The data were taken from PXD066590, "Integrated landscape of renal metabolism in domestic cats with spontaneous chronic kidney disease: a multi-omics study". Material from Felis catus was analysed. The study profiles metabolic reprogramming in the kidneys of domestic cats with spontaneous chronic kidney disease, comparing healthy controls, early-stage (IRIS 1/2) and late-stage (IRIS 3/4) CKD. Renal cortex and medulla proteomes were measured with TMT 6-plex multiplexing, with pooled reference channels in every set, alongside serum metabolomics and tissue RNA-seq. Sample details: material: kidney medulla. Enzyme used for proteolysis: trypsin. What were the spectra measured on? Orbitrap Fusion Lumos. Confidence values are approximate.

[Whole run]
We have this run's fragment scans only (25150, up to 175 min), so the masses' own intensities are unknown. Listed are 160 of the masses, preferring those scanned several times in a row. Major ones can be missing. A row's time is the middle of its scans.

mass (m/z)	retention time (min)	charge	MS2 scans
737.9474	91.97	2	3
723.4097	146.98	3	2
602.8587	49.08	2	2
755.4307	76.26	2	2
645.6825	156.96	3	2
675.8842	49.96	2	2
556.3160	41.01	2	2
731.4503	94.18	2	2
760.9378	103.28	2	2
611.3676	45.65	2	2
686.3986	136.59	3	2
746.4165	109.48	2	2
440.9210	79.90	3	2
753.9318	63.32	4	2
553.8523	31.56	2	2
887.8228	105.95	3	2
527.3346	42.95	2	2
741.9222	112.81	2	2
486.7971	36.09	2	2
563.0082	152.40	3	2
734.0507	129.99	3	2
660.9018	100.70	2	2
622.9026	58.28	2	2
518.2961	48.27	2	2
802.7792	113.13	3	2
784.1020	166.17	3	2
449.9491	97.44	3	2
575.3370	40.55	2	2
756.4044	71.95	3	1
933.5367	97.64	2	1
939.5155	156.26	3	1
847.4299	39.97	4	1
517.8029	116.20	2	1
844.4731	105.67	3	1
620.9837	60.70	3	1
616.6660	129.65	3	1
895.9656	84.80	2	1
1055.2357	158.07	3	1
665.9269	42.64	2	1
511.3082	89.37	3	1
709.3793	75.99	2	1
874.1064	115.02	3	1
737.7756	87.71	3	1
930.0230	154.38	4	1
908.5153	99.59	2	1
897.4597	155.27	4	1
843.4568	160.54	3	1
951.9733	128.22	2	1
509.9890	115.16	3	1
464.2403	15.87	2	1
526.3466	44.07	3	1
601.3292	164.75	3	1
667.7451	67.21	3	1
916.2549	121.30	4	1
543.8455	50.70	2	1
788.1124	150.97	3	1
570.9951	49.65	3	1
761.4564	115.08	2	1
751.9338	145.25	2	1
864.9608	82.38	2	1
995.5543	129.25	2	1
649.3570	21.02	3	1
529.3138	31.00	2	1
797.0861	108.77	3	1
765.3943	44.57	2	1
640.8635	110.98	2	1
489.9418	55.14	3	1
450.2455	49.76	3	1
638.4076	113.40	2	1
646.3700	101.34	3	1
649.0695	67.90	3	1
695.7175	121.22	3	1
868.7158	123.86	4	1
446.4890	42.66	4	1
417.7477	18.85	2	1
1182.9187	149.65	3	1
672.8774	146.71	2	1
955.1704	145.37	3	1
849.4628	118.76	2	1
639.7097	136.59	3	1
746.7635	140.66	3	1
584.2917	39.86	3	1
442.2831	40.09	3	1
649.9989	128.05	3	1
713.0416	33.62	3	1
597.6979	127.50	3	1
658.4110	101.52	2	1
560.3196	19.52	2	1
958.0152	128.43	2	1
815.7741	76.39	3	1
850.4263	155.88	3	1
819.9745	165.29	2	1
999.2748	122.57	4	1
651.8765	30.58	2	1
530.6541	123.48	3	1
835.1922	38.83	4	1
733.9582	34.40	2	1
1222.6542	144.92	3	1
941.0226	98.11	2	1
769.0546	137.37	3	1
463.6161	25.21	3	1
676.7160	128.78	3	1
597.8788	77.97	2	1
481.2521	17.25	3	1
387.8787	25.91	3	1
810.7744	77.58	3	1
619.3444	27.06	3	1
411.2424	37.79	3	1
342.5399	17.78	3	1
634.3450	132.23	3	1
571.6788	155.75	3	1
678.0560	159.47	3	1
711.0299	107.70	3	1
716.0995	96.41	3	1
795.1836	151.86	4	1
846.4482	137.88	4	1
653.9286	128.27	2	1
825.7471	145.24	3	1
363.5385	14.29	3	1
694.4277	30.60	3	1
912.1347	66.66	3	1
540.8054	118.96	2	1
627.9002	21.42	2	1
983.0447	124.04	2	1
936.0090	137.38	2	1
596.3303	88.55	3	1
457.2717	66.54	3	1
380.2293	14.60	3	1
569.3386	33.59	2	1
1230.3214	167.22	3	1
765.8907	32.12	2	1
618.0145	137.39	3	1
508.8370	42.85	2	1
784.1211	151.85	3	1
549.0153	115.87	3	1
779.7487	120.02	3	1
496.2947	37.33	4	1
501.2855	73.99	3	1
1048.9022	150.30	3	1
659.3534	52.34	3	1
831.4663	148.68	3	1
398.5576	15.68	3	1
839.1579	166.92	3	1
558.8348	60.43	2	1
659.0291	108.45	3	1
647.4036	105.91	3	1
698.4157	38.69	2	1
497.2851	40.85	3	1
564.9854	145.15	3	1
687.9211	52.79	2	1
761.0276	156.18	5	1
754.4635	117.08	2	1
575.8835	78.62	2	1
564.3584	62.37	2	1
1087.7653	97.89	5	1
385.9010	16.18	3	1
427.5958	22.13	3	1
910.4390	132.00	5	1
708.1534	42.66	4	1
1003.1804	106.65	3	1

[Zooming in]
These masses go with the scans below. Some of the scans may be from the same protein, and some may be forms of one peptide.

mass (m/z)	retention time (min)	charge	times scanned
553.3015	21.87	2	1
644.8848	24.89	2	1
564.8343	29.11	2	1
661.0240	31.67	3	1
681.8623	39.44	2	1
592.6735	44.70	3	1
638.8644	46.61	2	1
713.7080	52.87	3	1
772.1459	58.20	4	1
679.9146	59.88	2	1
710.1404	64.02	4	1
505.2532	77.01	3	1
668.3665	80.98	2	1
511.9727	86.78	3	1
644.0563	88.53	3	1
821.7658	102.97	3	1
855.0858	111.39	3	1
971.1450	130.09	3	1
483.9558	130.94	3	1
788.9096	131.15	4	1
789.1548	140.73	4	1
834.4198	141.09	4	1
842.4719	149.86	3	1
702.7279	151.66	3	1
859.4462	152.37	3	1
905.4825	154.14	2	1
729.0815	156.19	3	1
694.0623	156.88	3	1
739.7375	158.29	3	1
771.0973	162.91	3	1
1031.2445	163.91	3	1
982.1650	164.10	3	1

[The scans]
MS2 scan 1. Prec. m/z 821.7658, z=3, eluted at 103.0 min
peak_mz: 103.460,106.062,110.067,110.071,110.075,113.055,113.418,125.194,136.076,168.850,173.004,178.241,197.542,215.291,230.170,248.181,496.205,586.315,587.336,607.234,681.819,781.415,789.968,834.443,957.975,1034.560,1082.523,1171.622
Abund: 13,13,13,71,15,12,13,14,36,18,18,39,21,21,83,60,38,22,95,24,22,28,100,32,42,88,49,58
Peptide call: [+229.1629]-TQQPPADDPLHSLTYGQLPR, highly likely, 90%
From: CASK interacting protein 2 (CASKIN2, A0ABI8AM49)
Explained peaks: 110.071 (Imm-H), 136.076 (Imm-Y), 230.170 (tag ion), 496.205 (int(PPADD)), 586.315 (y10++), 587.336 (b3), 834.443 (y7), 1034.560 (y9), 1082.523 (b8), 1171.622 (y10)

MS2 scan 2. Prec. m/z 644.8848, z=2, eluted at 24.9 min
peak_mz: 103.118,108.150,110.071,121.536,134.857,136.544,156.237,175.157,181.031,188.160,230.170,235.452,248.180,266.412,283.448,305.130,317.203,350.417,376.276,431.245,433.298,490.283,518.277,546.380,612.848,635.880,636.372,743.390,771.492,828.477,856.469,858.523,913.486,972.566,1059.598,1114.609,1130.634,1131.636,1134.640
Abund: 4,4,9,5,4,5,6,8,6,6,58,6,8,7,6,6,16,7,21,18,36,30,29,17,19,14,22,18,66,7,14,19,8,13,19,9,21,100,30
Peptide call: [+229.1629]-SNSPQLGK[+229.1629], almost certain, 99%
From: Cubilin (CUBN, A0ABI7YTC7)
Explained peaks: 230.170 (tag ion), 317.203 (b1), 376.276 (y1), 431.245 (b2), 433.298 (y2), 490.283 (a3), 518.277 (b3), 546.380 (y3), 635.880 (parent-H2O++), 636.372 (parent-NH3++), 743.390 (b5), 771.492 (y5), 828.477 (a6), 856.469 (b6), 858.523 (y6), 913.486 (b7), 972.566 (y7)

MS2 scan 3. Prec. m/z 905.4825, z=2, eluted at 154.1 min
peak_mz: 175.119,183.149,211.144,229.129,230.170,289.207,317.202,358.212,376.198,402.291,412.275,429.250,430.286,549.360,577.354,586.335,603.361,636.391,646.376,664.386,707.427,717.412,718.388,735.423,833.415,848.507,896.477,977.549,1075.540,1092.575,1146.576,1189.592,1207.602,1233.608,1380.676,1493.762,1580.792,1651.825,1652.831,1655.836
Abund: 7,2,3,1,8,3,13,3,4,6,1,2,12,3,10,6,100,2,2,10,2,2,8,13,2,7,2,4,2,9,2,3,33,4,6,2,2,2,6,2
Peptide call: [+229.1629]-SIFSALEDDPLFAR, almost certain, 99%
From: Acyl-coenzyme A oxidase (ACOX3, A0ABI7Z2U2)
Explained peaks: 175.119 (y1), 183.149 (int(PL-CO)), 211.144 (int(PL)), 229.129 (y2-NH3), 230.170 (tag ion), 289.207 (a1), 317.202 (b1), 358.212 (int(PLF)), 376.198 (y3-NH3), 402.291 (a2), 412.275 (b2-H2O), 429.250 (int(PLFA)), 430.286 (b2), 549.360 (a3), 577.354 (b3), 586.335 (y5-NH3), 603.361 (y5), 636.391 (a4), 646.376 (b4-H2O), 664.386 (b4), 707.427 (a5), 717.412 (b5-H2O), 718.388 (y6), 735.423 (b5), 833.415 (y7), 848.507 (b6), 896.477 (parent-H2O++), 977.549 (b7), 1075.540 (y9), 1092.575 (b8), 1146.576 (y10), 1189.592 (b9-H2O), 1207.602 (b9), 1233.608 (y11), 1380.676 (y12), 1493.762 (y13)

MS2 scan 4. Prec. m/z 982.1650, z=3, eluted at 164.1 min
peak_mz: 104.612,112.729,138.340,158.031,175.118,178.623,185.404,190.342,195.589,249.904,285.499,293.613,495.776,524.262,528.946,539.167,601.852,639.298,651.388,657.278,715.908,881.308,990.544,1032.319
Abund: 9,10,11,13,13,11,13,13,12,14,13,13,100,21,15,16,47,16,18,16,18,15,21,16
Peptide call: [+229.1629]-K[+229.1629]QC[+57.0215]DVLVEEFEEVIEDWYR, highly likely, 90%
From: Protein canopy homolog 3 (CNPY3, A0ABI8AFZ5)
Explained peaks: 175.118 (y1), 495.776 (b4++), 524.262 (y3), 601.852 (b6++), 651.388 (b7++), 715.908 (b8++), 990.544 (b4)

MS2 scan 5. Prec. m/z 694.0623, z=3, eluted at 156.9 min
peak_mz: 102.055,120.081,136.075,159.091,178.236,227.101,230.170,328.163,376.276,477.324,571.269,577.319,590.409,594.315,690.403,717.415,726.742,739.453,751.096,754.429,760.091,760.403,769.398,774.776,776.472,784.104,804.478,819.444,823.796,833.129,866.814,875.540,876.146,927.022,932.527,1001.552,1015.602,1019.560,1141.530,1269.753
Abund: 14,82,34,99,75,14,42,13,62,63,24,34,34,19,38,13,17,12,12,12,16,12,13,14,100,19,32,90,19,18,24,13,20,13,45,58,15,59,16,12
Peptide call: [+229.1629]-AFELELSWVGEITK[+229.1629], almost certain, 99%
From: Proteasome subunit alpha type (PSMA3, A0A337SD26)
Explained peaks: 102.055 (Imm-E), 120.081 (Imm-F), 159.091 (Imm-W), 230.170 (tag ion), 376.276 (y1), 477.324 (y2), 577.319 (b3), 590.409 (y3), 690.403 (b4), 776.472 (y5), 819.444 (b5), 875.540 (y6), 932.527 (b6), 1001.552 (b7-H2O), 1019.560 (b7)

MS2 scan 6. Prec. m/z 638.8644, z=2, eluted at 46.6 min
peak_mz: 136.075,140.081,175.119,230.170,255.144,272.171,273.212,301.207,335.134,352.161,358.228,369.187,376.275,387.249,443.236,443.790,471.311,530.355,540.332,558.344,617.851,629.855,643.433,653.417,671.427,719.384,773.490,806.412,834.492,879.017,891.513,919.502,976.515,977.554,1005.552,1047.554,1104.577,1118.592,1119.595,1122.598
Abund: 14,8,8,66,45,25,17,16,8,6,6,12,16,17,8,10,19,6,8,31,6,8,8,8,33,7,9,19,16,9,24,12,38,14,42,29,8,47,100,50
Peptide call: [+229.1629]-AGLSIYGNPR, almost certain, 99%
From: Major facilitator superfamily (MFS) profile domain-containing protein (SLC37A4, A0ABI7Y3C4)
Explained peaks: 136.075 (Imm-Y), 175.119 (y1), 230.170 (tag ion), 255.144 (y2-NH3), 272.171 (y2), 273.212 (a1), 301.207 (b1), 335.134 (int(YGN)), 358.228 (b2), 369.187 (y3-NH3), 443.236 (y4), 471.311 (b3), 540.332 (b4-H2O), 558.344 (b4), 629.855 (parent-H2O++), 643.433 (a5), 653.417 (b5-H2O), 671.427 (b5), 719.384 (y6), 806.412 (y7), 834.492 (b6), 891.513 (b7), 919.502 (y8), 976.515 (y9), 977.554 (a8), 1005.552 (b8)

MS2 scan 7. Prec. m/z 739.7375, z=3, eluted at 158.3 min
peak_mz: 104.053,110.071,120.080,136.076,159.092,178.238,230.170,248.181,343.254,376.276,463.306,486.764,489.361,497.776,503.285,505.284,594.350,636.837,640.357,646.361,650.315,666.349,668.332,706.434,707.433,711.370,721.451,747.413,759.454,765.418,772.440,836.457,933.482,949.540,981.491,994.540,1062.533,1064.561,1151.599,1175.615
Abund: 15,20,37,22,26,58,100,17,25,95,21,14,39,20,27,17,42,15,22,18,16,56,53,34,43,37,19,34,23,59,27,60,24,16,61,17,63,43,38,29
Peptide call: [+229.1629]-LYTVC[+57.0215]DVAMNIIMSK[+229.1629] selected as M+1, almost certain, 99%
From: PDS5 cohesin associated factor B (PDS5B, A0ABI7ZZU5)
Explained peaks: 104.053 (Imm-M), 136.076 (Imm-Y), 230.170 (tag ion), 343.254 (b1), 376.276 (y1), 463.306 (y2), 594.350 (y3), 706.434 (b4), 707.433 (y4), 981.491 (b6), 1151.599 (b8)

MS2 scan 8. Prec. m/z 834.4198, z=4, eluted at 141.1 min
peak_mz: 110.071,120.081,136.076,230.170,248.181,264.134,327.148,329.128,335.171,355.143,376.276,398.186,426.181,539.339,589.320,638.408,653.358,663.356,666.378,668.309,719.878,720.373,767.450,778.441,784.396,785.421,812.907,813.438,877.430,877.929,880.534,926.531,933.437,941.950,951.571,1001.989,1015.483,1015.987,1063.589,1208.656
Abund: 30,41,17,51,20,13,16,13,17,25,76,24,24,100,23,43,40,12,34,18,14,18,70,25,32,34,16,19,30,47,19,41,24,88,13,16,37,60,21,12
Peptide call: [+229.1629]-HALDFIHNFNEGEEFPPC[+57.0215]AIEVYK[+229.1629], almost certain, 99%
From: Aspartoacylase (ASPA, A0ABI7ZW34)
Explained peaks: 110.071 (Imm-H), 120.081 (Imm-F), 136.076 (Imm-Y), 230.170 (tag ion), 329.128 (int(PC[+57.0215]A)), 355.143 (int(PPC[+57.0215])), 376.276 (y1), 426.181 (int(PPC[+57.0215]A)), 539.339 (y2), 589.320 (b8++), 638.408 (y3), 653.358 (y9++), 666.378 (b4), 668.309 (int(PPC[+57.0215]AIE)), 719.878 (b10++), 720.373 (b10++ 13C), 767.450 (y4), 784.396 (b11++), 812.907 (b12++), 813.438 (b5), 877.430 (b13++), 877.929 (b13++ 13C), 880.534 (y5), 926.531 (b6), 933.437 (b14-NH3++), 941.950 (b14++), 951.571 (y6), 1015.483 (b15++), 1015.987 (b15++ 13C), 1063.589 (b7), 1208.656 (y8)

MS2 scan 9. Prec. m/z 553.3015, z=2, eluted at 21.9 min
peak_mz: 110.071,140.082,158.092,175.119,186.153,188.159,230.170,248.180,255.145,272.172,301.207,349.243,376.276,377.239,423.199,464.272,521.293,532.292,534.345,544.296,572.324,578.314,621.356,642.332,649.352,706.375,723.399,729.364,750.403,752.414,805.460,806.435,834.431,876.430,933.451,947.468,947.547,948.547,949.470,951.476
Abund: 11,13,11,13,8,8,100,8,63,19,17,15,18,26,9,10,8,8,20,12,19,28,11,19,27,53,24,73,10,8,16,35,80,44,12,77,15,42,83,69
Peptide call: [+229.1629]-FSGGAGQPR, almost certain, 99%
From: SMB domain-containing protein (VTN, A0ABI8A335)
Explained peaks: 158.092 (y1-NH3), 175.119 (y1), 230.170 (tag ion), 255.145 (y2-NH3), 272.172 (y2), 349.243 (a1), 377.239 (b1), 464.272 (b2), 521.293 (b3), 544.296 (parent-H2O++), 578.314 (b4), 621.356 (a5), 642.332 (y7), 649.352 (b5), 706.375 (b6), 729.364 (y8), 806.435 (a7), 834.431 (b7)

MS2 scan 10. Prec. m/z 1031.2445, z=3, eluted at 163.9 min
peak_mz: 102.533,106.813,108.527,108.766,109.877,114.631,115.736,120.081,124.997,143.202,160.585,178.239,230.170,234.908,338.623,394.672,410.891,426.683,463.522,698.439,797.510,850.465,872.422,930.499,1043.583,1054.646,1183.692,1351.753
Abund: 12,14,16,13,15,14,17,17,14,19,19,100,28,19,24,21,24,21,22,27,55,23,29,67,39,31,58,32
Peptide call: [+229.1629]-LLNQVLGSEPAPVSAETLLSQAVEQLR, highly likely, 90%
From: PH domain-containing protein (PLEKHO2, A0ABI7ZH29)
Explained peaks: 230.170 (tag ion), 698.439 (b4), 797.510 (b5), 930.499 (y8), 1043.583 (y9), 1054.646 (b8), 1183.692 (b9)

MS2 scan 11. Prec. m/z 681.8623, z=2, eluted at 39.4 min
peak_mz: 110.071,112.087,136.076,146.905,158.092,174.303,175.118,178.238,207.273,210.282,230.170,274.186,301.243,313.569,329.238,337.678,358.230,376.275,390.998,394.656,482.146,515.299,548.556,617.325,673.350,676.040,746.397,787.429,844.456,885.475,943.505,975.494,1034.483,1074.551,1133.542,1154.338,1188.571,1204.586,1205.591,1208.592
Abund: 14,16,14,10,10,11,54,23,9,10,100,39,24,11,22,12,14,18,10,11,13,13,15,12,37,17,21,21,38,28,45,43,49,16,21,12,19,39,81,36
Peptide call: [+229.1629]-VC[+57.0215]QGIGMVNR, almost certain, 99%
From: Peptidyl-prolyl cis-trans isomerase (PPIL1, A0ABI7Z254)
Explained peaks: 112.087 (Imm-R-NH3), 158.092 (y1-NH3), 175.118 (y1), 230.170 (tag ion), 301.243 (a1), 329.238 (b1), 617.325 (b3), 673.350 (parent-NH3++), 746.397 (y7), 787.429 (b5), 844.456 (b6), 975.494 (b7), 1034.483 (y9), 1074.551 (b8)

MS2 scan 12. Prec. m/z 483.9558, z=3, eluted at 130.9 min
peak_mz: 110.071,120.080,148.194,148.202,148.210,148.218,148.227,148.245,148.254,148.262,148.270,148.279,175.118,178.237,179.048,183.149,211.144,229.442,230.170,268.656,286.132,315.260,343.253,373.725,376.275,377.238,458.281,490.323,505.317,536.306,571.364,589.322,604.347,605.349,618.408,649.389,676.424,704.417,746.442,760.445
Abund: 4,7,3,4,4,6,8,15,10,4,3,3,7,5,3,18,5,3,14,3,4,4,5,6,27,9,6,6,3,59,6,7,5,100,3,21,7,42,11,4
Peptide call: [+229.1629]-FLDVPLC[+57.0215]K[+229.1629], almost certain, 99%
From: Folate receptor-like domain-containing protein (FOLR1, A0ABI8A8Z9)
Explained peaks: 120.080 (Imm-F), 183.149 (int(PL-CO)), 211.144 (int(PL)), 230.170 (tag ion), 268.656 (y2++), 373.725 (y4++), 376.275 (y1), 377.238 (b1), 490.323 (b2), 536.306 (y2), 605.349 (b3), 649.389 (y3), 676.424 (a4), 704.417 (b4), 746.442 (y4)

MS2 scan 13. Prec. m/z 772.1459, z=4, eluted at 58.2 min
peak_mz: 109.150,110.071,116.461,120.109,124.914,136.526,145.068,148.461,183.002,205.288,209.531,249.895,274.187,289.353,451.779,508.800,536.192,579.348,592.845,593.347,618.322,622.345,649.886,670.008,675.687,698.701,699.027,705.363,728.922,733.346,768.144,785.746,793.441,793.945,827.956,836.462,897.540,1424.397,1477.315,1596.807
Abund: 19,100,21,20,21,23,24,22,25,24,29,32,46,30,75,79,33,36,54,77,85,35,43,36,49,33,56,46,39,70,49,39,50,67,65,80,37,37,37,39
Peptide call: [+229.1629]-K[+229.1629]WENPALGTESHTDSLQN[+0.9840]GSAEVR, about even, 45%; alternatively something unlisted, about even, 55%
From: LIM zinc-binding domain-containing protein (LIMA1, A0ABI8ABU0), if the peptide is right
Explained peaks: 110.071 (Imm-H), 274.187 (y2), 451.779 (b3++), 508.800 (b4++), 592.845 (b6++), 593.347 (b6++ 13C), 618.322 (y6), 675.687 (b14+++), 733.346 (y7), 836.462 (b11++)

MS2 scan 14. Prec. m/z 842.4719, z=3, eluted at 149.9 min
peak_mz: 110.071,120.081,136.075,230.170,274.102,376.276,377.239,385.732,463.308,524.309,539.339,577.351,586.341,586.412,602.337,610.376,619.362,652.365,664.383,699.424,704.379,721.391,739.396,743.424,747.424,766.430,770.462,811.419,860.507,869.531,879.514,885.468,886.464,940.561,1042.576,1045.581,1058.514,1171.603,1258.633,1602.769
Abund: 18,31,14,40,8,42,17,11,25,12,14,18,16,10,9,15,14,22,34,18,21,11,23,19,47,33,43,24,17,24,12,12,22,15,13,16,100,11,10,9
Peptide call: [+229.1629]-ENIIAVATTNNLYIFQDK[+229.1629], almost certain, 99%
From: Serine/threonine-protein phosphatase 2A 55 kDa regulatory subunit B (PPP2R2D, A0ABI7ZTM5)
Explained peaks: 120.081 (Imm-F), 136.075 (Imm-Y), 230.170 (tag ion), 376.276 (y1), 586.341 (b3), 602.337 (y3-NH3), 619.362 (y3), 699.424 (b4), 766.430 (y4), 770.462 (b5), 869.531 (b6), 879.514 (y5), 940.561 (b7), 1042.576 (y6)
Another precursor seems to contribute: [+229.1629]-FFQSFGDLSSADAIM[+15.9949]SNSK[+229.1629] (3+, m/z 842.76): 463.308 (y2), 524.309 (b2), 577.351 (y3), 652.365 (b3), 664.383 (y4), 739.396 (b4), 811.419 (y5), 886.464 (b5), 1058.514 (b7), 1171.603 (b8), 1258.633 (b9), 1602.769 (b13)

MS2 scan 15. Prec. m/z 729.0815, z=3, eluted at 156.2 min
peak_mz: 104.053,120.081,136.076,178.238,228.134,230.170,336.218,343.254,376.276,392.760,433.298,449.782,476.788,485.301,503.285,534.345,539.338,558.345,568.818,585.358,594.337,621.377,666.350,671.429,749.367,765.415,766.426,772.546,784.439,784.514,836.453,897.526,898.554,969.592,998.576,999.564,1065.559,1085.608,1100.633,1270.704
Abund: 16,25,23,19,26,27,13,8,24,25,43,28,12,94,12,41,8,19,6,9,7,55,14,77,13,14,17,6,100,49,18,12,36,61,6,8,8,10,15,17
Peptide call: [+229.1629]-LNTILNAMSTIYSTGK[+229.1629], almost certain, 99%
From: Angiotensin-converting enzyme 2 (ACE2, Q56H28)
Explained peaks: 104.053 (Imm-M), 136.076 (Imm-Y), 228.134 (int(LN)), 230.170 (tag ion), 343.254 (b1), 376.276 (y1), 433.298 (y2), 534.345 (y3), 558.345 (b3), 621.377 (y4), 671.429 (b4), 766.426 (y5-H2O), 784.439 (y5), 784.514 (b5), 897.526 (y6), 898.554 (b6), 969.592 (b7), 998.576 (y7), 1085.608 (y8), 1100.633 (b8), 1270.704 (b10-H2O)

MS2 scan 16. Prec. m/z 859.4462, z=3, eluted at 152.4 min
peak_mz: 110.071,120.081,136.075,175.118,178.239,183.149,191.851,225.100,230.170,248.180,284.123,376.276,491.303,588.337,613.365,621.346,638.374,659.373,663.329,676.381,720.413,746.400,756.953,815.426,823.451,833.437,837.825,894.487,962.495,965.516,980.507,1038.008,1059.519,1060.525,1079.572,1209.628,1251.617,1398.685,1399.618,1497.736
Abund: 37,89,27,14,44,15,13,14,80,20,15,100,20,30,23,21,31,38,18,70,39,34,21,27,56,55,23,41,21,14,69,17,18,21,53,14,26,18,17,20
Peptide call: [+229.1629]-MNLASSFVN[+0.9840]GFVNAAFGQDK[+229.1629], highly likely, 95%
From: 26S proteasome non-ATPase regulatory subunit 2 (PSMD2, A0ABI7YNY0)
Explained peaks: 120.081 (Imm-F), 230.170 (tag ion), 376.276 (y1), 491.303 (y2), 588.337 (b3), 659.373 (b4), 676.381 (y4), 746.400 (b5), 815.426 (b6-H2O), 823.451 (y5), 833.437 (b6), 894.487 (y6), 962.495 (b7-H2O), 965.516 (y7), 980.507 (b7), 1079.572 (b8), 1251.617 (b10), 1398.685 (b11)

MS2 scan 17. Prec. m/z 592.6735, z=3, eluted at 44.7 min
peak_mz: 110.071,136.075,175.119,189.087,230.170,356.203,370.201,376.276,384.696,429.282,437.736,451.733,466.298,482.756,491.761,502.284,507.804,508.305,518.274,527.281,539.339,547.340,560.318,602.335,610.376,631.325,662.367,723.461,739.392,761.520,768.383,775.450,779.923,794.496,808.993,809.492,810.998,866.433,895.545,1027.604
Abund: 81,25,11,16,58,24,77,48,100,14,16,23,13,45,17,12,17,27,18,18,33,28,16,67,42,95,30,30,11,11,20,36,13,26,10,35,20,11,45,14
Peptide call: [+229.1629]-GGASEHITALAYK[+229.1629], almost certain, 99%
From: MACPF domain-containing protein (DNER, A0ABI8A6C1)
Explained peaks: 110.071 (Imm-H), 136.075 (Imm-Y), 230.170 (tag ion), 376.276 (y1), 384.696 (b6++), 482.756 (b8-H2O++), 491.761 (b8++), 502.284 (b4), 518.274 (b9-H2O++), 527.281 (b9++), 539.339 (y2), 610.376 (y3), 631.325 (b5), 723.461 (y4), 768.383 (b6), 794.496 (y5), 895.545 (y6)

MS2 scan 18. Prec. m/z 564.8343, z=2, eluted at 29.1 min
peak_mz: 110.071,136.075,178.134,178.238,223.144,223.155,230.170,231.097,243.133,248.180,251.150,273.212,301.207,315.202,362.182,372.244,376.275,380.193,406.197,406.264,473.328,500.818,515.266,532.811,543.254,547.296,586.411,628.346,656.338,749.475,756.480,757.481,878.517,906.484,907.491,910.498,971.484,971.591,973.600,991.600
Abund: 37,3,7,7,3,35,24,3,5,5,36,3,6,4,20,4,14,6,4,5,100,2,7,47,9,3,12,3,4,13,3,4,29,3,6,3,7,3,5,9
Peptide call: HLEYLPK[+229.1629], almost certain, 99%
From: Acyl-coenzyme A oxidase (ACOX3, A0ABI7Z2U2)
Explained peaks: 110.071 (Imm-H), 136.075 (Imm-Y), 223.155 (a2), 230.170 (tag ion), 243.133 (int(LE)), 251.150 (b2), 362.182 (b3-H2O), 376.275 (y1), 380.193 (b3), 406.197 (int(LEY)), 473.328 (y2), 543.254 (b4), 586.411 (y3), 628.346 (a5), 656.338 (b5), 749.475 (y4), 878.517 (y5), 991.600 (y6)

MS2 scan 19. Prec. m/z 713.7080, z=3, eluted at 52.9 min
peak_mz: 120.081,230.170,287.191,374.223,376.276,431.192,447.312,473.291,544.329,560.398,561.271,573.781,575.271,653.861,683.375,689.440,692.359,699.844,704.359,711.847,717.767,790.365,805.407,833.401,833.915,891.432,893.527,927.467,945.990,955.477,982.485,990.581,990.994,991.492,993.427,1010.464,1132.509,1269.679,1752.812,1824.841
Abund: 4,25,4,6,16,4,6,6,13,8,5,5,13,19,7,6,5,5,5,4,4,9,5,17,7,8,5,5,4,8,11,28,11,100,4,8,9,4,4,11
Peptide call: [+229.1629]-GSVAC[+57.0215]EC[+57.0215]RPGFELAK[+229.1629], almost certain, 99%
From: Signal peptide, CUB domain and EGF like domain containing 2 (SCUBE2, A0ABI7XGN0)
Explained peaks: 120.081 (Imm-F), 230.170 (tag ion), 287.191 (b1), 374.223 (b2), 376.276 (y1), 431.192 (int(PGFE)), 447.312 (y2), 473.291 (b3), 544.329 (b4), 560.398 (y3), 575.271 (b8++), 653.861 (y9++), 689.440 (y4), 704.359 (b5), 790.365 (b12++), 805.407 (a6), 833.401 (b6), 833.915 (y12++), 893.527 (y6), 990.581 (y7), 993.427 (b7), 1132.509 (b8-NH3)

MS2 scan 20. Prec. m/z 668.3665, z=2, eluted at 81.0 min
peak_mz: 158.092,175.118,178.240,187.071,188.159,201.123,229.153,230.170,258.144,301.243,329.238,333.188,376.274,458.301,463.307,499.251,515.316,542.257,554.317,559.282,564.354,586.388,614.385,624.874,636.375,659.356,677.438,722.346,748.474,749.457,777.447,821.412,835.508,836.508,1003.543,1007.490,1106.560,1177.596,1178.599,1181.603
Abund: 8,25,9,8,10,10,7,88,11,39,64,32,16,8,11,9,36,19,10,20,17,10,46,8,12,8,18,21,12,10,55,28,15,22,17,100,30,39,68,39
Peptide call: [+229.1629]-VWVYPEGTR, almost certain, 99%
From: 1-acylglycerol-3-phosphate O-acyltransferase (AGPAT2, A0ABI8A931)
Explained peaks: 158.092 (y1-NH3), 175.118 (y1), 187.071 (int(EG)), 230.170 (tag ion), 301.243 (a1), 329.238 (b1), 333.188 (y3), 515.316 (b2), 542.257 (y5-NH3), 559.282 (y5), 586.388 (a3), 614.385 (b3), 659.356 (parent-H2O++), 722.346 (y6), 749.457 (a4), 777.447 (b4), 821.412 (y7), 1003.543 (b6), 1007.490 (y8)

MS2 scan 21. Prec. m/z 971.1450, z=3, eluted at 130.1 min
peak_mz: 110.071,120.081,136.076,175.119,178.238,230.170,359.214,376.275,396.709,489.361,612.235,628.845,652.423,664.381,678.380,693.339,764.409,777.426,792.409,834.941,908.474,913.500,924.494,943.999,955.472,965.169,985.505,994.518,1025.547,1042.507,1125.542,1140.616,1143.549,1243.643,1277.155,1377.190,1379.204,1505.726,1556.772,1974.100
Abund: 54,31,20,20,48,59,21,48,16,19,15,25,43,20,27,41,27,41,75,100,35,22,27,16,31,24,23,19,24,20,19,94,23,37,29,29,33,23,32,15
Peptide call: [+229.1629]-GEYNVYSTFQSHEPEFDYLK[+229.1629], almost certain, 98%
From: Serine/threonine-protein phosphatase 2A 55 kDa regulatory subunit B (PPP2R2D, A0ABI7ZTM5)
Explained peaks: 110.071 (Imm-H), 120.081 (Imm-F), 136.076 (Imm-Y), 230.170 (tag ion), 376.275 (y1), 489.361 (y2), 652.423 (y3), 693.339 (b4), 764.409 (a5), 792.409 (b5), 955.472 (b6), 1025.547 (y6-H2O), 1042.507 (b7), 1125.542 (b8-H2O), 1140.616 (y7), 1143.549 (b8)
Another precursor seems to contribute: [+229.1629]-ETVSQRPGATVPTDFATFPSSAFLR (3+, m/z 971.18): 175.119 (y1), 777.426 (y7), 924.494 (y8), 1243.643 (y11), 1556.772 (y14)

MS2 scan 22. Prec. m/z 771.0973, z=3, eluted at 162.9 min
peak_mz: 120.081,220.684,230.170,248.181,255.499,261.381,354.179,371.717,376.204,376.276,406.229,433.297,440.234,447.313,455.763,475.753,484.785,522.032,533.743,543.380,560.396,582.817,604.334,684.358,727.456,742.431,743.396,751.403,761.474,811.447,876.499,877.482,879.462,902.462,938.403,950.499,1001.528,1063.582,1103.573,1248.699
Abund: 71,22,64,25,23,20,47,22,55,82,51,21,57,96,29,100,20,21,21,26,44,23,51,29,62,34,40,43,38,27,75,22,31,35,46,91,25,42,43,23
Peptide call: [+229.1629]-M[+15.9949]NLFQAITSALDNSLAK[+229.1629], almost certain, 99%
From: 3-methyl-2-oxobutanoate dehydrogenase (2-methylpropanoyl-transferring) (BCKDHB, A0ABI7XGS7)
Explained peaks: 120.081 (Imm-F), 230.170 (tag ion), 376.276 (y1), 447.313 (y2), 560.396 (y3), 604.334 (b3), 751.403 (b4), 761.474 (y5), 876.499 (y6), 879.462 (b5), 950.499 (b6), 1063.582 (b7), 1248.699 (y10)

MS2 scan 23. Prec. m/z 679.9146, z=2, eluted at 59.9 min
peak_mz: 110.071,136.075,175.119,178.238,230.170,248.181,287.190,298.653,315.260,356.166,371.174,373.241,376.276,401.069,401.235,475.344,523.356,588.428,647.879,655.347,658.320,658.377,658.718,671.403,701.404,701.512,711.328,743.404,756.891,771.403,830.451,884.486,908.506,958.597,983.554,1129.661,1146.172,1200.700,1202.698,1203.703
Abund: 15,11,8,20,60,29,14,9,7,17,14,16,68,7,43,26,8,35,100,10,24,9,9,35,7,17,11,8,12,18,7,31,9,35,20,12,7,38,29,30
Peptide call: [+229.1629]-GNPC[+57.0215]ILVK[+229.1629], almost certain, 99%
From: Sodium/potassium-transporting ATPase subunit beta-3 (FGF2, A0ABI7XL41)
Explained peaks: 230.170 (tag ion), 287.190 (b1), 371.174 (int(PC[+57.0215]I)), 373.241 (a2), 376.276 (y1), 401.235 (b2), 475.344 (y2), 588.428 (y3), 658.320 (b4), 671.403 (parent-NH3++), 701.512 (y4), 743.404 (a5), 771.403 (b5), 884.486 (b6), 958.597 (y6), 983.554 (b7)

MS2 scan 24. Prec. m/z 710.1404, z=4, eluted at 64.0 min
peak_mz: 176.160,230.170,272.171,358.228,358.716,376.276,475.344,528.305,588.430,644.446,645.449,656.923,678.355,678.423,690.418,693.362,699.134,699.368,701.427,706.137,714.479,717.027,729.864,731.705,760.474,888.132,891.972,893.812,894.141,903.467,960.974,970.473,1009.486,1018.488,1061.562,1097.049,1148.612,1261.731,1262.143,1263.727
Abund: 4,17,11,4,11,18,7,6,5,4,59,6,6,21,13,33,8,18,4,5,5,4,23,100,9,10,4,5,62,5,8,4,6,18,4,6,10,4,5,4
Peptide call: [+229.1629]-TTQRPLEQC[+57.0215]DFK[+229.1629]DN[+0.9840]GLVK[+229.1629], highly likely, 90%
From: Cathelicidin antimicrobial peptide C-terminal domain-containing protein (CAMP, A0ABI8AQL2)
Explained peaks: 230.170 (tag ion), 358.716 (b4++), 376.276 (y1), 475.344 (y2), 528.305 (b7++), 588.430 (y3), 645.449 (y4), 690.418 (y8++), 693.362 (b13+++), 729.864 (b10++), 731.705 (b14+++), 760.474 (y5), 891.972 (y11++), 1061.562 (y14++), 1097.049 (b14++)

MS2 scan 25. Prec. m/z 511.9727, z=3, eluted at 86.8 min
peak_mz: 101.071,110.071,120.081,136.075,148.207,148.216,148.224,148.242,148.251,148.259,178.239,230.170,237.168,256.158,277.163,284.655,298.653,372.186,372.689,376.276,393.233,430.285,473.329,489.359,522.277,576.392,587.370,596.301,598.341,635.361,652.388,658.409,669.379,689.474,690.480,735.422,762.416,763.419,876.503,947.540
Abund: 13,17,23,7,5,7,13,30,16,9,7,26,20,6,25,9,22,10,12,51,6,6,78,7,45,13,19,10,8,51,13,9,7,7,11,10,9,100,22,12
Peptide call: [+229.1629]-YELQLANPK[+229.1629], almost certain, 99%
From: MPN domain-containing protein (PRPF8, A0ABI8AJX8)
Explained peaks: 101.071 (Imm-Q), 136.075 (Imm-Y), 230.170 (tag ion), 237.168 (y2++), 376.276 (y1), 393.233 (b1), 473.329 (y2), 522.277 (b2), 587.370 (y3), 635.361 (b3), 658.409 (y4), 735.422 (a4), 763.419 (b4), 876.503 (b5), 947.540 (b6)

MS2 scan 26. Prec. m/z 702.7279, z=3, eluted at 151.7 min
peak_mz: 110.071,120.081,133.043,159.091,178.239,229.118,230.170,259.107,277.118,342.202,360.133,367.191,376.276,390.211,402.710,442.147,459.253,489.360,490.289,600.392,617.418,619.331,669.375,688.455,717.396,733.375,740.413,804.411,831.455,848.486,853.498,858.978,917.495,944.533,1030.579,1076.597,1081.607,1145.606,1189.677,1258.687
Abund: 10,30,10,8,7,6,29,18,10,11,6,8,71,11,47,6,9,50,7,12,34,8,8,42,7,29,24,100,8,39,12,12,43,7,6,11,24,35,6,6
Peptide call: [+229.1629]-M[+15.9949]IENAILDLC[+57.0215]AQLK[+229.1629], almost certain, 99%
From: Acyl-coenzyme A oxidase (ACOX3, A0ABI7Z2U2)
Explained peaks: 133.043 (Imm-C(cam)), 229.118 (int(LD)), 230.170 (tag ion), 342.202 (int(ILD)), 360.133 (int(C[+57.0215]AQ)), 376.276 (y1), 489.360 (y2), 490.289 (b2), 600.392 (y3-NH3), 617.418 (y3), 619.331 (b3), 669.375 (b4-CH4SO), 688.455 (y4), 733.375 (b4), 740.413 (b5-CH4SO), 804.411 (b5), 831.455 (y5-NH3), 848.486 (y5), 853.498 (b6-CH4SO), 917.495 (b6), 1030.579 (b7), 1076.597 (y7), 1081.607 (b8-CH4SO), 1145.606 (b8), 1189.677 (y8), 1258.687 (b9)

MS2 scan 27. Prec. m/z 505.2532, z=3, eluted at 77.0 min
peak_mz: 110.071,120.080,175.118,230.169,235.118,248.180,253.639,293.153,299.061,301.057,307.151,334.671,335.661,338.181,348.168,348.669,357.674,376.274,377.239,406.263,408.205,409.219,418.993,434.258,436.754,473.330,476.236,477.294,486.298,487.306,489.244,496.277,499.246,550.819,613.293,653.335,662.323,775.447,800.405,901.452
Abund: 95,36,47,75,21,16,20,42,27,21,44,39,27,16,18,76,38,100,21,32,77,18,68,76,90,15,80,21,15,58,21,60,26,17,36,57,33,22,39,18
Peptide call: [+229.1629]-MDHTFFPAYR, almost certain, 99%
From: Xanthine dehydrogenase/oxidase (XDH, Q9MYW6)
Explained peaks: 110.071 (Imm-H), 120.080 (Imm-F), 175.118 (y1), 230.169 (tag ion), 253.639 (y4++), 307.151 (b3++), 338.181 (y2), 348.669 (b4-H2O++), 357.674 (b4++), 409.219 (y3), 476.236 (b2), 489.244 (y4-NH3), 499.246 (parent-H2O+++), 613.293 (b3), 653.335 (y5), 800.405 (y6), 901.452 (y7)

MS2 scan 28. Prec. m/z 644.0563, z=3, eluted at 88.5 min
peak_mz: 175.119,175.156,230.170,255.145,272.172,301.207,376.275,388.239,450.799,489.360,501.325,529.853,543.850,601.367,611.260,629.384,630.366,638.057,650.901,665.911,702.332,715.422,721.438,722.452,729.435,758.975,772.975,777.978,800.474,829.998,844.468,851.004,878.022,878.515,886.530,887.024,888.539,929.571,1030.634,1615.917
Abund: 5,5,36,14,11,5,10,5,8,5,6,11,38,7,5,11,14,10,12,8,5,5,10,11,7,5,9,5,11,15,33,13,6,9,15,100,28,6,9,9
Peptide call: [+229.1629]-TGLEVK[+229.1629]PFITNPR, almost certain, 99%
From: Aspartoacylase (ASPA, A0ABI7ZW34)
Explained peaks: 175.119 (y1), 230.170 (tag ion), 255.145 (y2-NH3), 272.172 (y2), 388.239 (b2), 501.325 (b3), 543.850 (b6++), 601.367 (y8++), 630.366 (b4), 638.057 (parent-H2O+++), 650.901 (y9++), 665.911 (b8++), 715.422 (y10++), 722.452 (b9++), 729.435 (b5), 772.975 (b10++), 800.474 (y12++), 829.998 (b11++), 844.468 (y7)

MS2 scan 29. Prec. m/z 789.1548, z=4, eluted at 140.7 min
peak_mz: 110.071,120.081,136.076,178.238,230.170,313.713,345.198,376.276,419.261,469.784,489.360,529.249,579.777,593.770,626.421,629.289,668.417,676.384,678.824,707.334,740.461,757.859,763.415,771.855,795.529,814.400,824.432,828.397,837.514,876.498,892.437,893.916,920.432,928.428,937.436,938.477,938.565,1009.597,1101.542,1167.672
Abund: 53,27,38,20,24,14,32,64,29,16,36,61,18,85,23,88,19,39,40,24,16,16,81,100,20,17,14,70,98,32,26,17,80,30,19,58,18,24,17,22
Peptide call: [+229.1629]-N[+0.9840]GANEGFHEAVGEIMSLSAATPNHLK[+229.1629], almost certain, 98%
From: Angiotensin-converting enzyme 2 (ACE2, Q56H28)
Explained peaks: 110.071 (Imm-H), 120.081 (Imm-F), 230.170 (tag ion), 313.713 (y3++), 345.198 (b1), 376.276 (y1), 419.261 (y5++), 469.784 (y6++), 489.360 (y2), 529.249 (b8++), 593.770 (b9++), 626.421 (y3), 629.289 (b10++), 678.824 (b11++), 707.334 (b12++), 740.461 (y4), 771.855 (b13++), 828.397 (b14++), 837.514 (y5), 892.437 (a7), 893.916 (b15++), 920.432 (b7), 928.428 (b16-H2O++), 937.436 (b16++), 938.565 (y6), 1009.597 (y7), 1167.672 (y9)

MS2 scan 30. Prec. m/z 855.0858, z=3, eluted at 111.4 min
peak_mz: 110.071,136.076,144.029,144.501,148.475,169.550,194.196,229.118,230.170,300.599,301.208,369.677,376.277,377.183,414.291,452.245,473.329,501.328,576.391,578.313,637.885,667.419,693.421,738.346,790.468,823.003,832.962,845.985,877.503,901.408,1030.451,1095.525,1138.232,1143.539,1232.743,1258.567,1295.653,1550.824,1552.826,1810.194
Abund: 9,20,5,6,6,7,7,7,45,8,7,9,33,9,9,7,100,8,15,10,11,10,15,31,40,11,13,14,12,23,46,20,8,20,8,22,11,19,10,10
Peptide call: [+229.1629]-GQYC[+57.0215]YELDEEAVSPGYPK[+229.1629], almost certain, 99%
From: SMB domain-containing protein (VTN, A0ABI8A335)
Explained peaks: 136.076 (Imm-Y), 229.118 (int(LD)), 230.170 (tag ion), 376.277 (y1), 473.329 (y2), 578.313 (b3), 693.421 (y4), 738.346 (b4), 790.468 (y5), 877.503 (y6), 901.408 (b5), 1030.451 (b6), 1143.539 (b7), 1258.567 (b8)

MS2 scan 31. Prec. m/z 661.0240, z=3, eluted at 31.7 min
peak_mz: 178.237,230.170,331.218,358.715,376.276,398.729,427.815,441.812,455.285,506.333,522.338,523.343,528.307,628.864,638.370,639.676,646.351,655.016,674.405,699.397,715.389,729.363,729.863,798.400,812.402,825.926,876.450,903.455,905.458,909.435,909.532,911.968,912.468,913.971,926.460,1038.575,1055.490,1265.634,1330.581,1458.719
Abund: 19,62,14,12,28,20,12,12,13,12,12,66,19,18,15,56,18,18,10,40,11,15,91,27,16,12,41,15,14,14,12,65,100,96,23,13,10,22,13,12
Relative to scan 24, this peptide measures about 856.48 Da lighter. The peaks in common include that scan's b4++, b7++, b10++ and y1.
Peptide call: [+229.1629]-TTQRPLEQC[+57.0215]DFK[+229.1629], almost certain, 99%
From: Cathelicidin antimicrobial peptide C-terminal domain-containing protein (CAMP, A0ABI8AQL2)
Explained peaks: 230.170 (tag ion), 331.218 (b1), 358.715 (b4++), 376.276 (y1), 398.729 (b5-NH3++), 523.343 (y2), 528.307 (b7++), 638.370 (y3), 655.016 (parent-H2O+++), 699.397 (b4-NH3), 729.863 (b10++), 798.400 (y4), 825.926 (y11++), 909.435 (y5-NH3), 909.532 (b6-NH3), 926.460 (y5), 1038.575 (b7-NH3), 1265.634 (y8), 1458.719 (b10)

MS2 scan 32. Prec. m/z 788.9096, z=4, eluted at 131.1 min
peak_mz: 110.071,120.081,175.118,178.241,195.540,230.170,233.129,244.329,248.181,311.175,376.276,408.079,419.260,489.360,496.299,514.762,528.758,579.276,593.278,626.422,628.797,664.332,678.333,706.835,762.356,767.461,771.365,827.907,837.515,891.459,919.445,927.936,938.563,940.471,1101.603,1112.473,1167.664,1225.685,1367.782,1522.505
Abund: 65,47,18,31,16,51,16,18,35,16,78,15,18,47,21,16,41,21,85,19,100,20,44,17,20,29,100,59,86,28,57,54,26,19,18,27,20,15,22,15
Relative to scan 29, the neutral mass is about 0.98 Da lighter. Shared peaks include that scan's y1, y2, y3, y5, y5++, y6 and y9. Moved by the same mass, divided by the ion's charge: scan 29's b7 to 919.445, b8++ to 528.758, b9++ to 593.278, b10++ to 628.797, b11++ to 678.333.
Peptide call: [+229.1629]-NGANEGFHEAVGEIMSLSAATPNHLK[+229.1629], almost certain, 99%
From: Angiotensin-converting enzyme 2 (ACE2, Q56H28)
Explained peaks: 110.071 (Imm-H), 120.081 (Imm-F), 230.170 (tag ion), 376.276 (y1), 419.260 (y5++), 489.360 (y2), 496.299 (y7-H2O++), 528.758 (b8++), 593.278 (b9++), 626.422 (y3), 628.797 (b10++), 678.333 (b11++), 706.835 (b12++), 762.356 (b13-H2O++), 771.365 (b13++), 827.907 (b14++), 837.515 (y5), 891.459 (a7), 919.445 (b7), 927.936 (b16-H2O++), 938.563 (y6), 1167.664 (y9), 1367.782 (y11)

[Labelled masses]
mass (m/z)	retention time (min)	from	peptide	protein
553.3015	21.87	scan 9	[+229.1629]-FSGGAGQPR	VTN
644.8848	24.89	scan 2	[+229.1629]-SNSPQLGK[+229.1629]	CUBN
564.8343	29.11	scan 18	HLEYLPK[+229.1629]	ACOX3
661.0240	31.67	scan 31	[+229.1629]-TTQRPLEQC[+57.0215]DFK[+229.1629]	CAMP
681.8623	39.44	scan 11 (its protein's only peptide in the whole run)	[+229.1629]-VC[+57.0215]QGIGMVNR	PPIL1 (rests on one peptide)
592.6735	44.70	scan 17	[+229.1629]-GGASEHITALAYK[+229.1629]	DNER
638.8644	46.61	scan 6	[+229.1629]-AGLSIYGNPR	SLC37A4
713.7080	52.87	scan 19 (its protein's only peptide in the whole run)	[+229.1629]-GSVAC[+57.0215]EC[+57.0215]RPGFELAK[+229.1629]	SCUBE2 (rests on one peptide)
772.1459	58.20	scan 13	[+229.1629]-K[+229.1629]WENPALGTESHTDSLQN[+0.9840]GSAEVR (only a guess)	LIMA1, if the peptide is right
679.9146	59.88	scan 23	[+229.1629]-GNPC[+57.0215]ILVK[+229.1629]	FGF2
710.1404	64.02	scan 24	[+229.1629]-TTQRPLEQC[+57.0215]DFK[+229.1629]DN[+0.9840]GLVK[+229.1629]	CAMP
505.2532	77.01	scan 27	[+229.1629]-MDHTFFPAYR	XDH
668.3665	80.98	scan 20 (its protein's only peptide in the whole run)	[+229.1629]-VWVYPEGTR	AGPAT2 (rests on one peptide)
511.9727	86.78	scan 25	[+229.1629]-YELQLANPK[+229.1629]	PRPF8
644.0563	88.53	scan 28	[+229.1629]-TGLEVK[+229.1629]PFITNPR	ASPA
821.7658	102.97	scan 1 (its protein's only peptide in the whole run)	[+229.1629]-TQQPPADDPLHSLTYGQLPR	CASKIN2 (rests on one peptide)
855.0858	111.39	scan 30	[+229.1629]-GQYC[+57.0215]YELDEEAVSPGYPK[+229.1629]	VTN
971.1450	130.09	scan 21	[+229.1629]-GEYNVYSTFQSHEPEFDYLK[+229.1629]	PPP2R2D
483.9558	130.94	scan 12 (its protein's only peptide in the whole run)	[+229.1629]-FLDVPLC[+57.0215]K[+229.1629]	FOLR1 (rests on one peptide)
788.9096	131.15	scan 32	[+229.1629]-NGANEGFHEAVGEIMSLSAATPNHLK[+229.1629]	ACE2
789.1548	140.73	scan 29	[+229.1629]-N[+0.9840]GANEGFHEAVGEIMSLSAATPNHLK[+229.1629]	ACE2
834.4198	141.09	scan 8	[+229.1629]-HALDFIHNFNEGEEFPPC[+57.0215]AIEVYK[+229.1629]	ASPA
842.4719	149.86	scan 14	[+229.1629]-ENIIAVATTNNLYIFQDK[+229.1629]	PPP2R2D
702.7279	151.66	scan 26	[+229.1629]-M[+15.9949]IENAILDLC[+57.0215]AQLK[+229.1629]	ACOX3
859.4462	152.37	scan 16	[+229.1629]-MNLASSFVN[+0.9840]GFVNAAFGQDK[+229.1629]	PSMD2
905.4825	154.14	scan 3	[+229.1629]-SIFSALEDDPLFAR	ACOX3
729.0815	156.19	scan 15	[+229.1629]-LNTILNAMSTIYSTGK[+229.1629]	ACE2
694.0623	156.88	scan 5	[+229.1629]-AFELELSWVGEITK[+229.1629]	PSMA3
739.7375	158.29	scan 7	[+229.1629]-LYTVC[+57.0215]DVAMNIIMSK[+229.1629] selected as M+1	PDS5B
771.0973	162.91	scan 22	[+229.1629]-M[+15.9949]NLFQAITSALDNSLAK[+229.1629]	BCKDHB
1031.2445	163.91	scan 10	[+229.1629]-LLNQVLGSEPAPVSAETLLSQAVEQLR	PLEKHO2
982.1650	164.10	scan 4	[+229.1629]-K[+229.1629]QC[+57.0215]DVLVEEFEEVIEDWYR	CNPY3

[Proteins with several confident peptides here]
- Scans 3, 18 and 26: 3 peptides of Acyl-coenzyme A oxidase (ACOX3, A0ABI7Z2U2). These scans cover residues 50-63, 140-146 and 621-634 of its 700 residues.
- Scans 8 and 28: 2 peptides of Aspartoacylase (ASPA, A0ABI7ZW34). These scans cover residues 44-56 and 201-224 of its 313 residues.
- Scans 9 and 30: 2 peptides of SMB domain-containing protein (VTN, A0ABI8A335). These scans cover residues 168-185 and 316-324 of its 468 residues.
- Scans 14 and 21: 2 peptides of Serine/threonine-protein phosphatase 2A 55 kDa regulatory subunit B (PPP2R2D, A0ABI7ZTM5). These scans cover residues 203-222 and 562-579 of its 581 residues.
- Scans 15, 29 and 32: 2 peptides of Angiotensin-converting enzyme 2 (ACE2, Q56H28). These scans cover residues 116-131 and 394-419 of its 805 residues.
- Scans 24 and 31: 2 peptides of Cathelicidin antimicrobial peptide C-terminal domain-containing protein (CAMP, A0ABI8AQL2). These scans cover residues 121-138 of its 204 residues.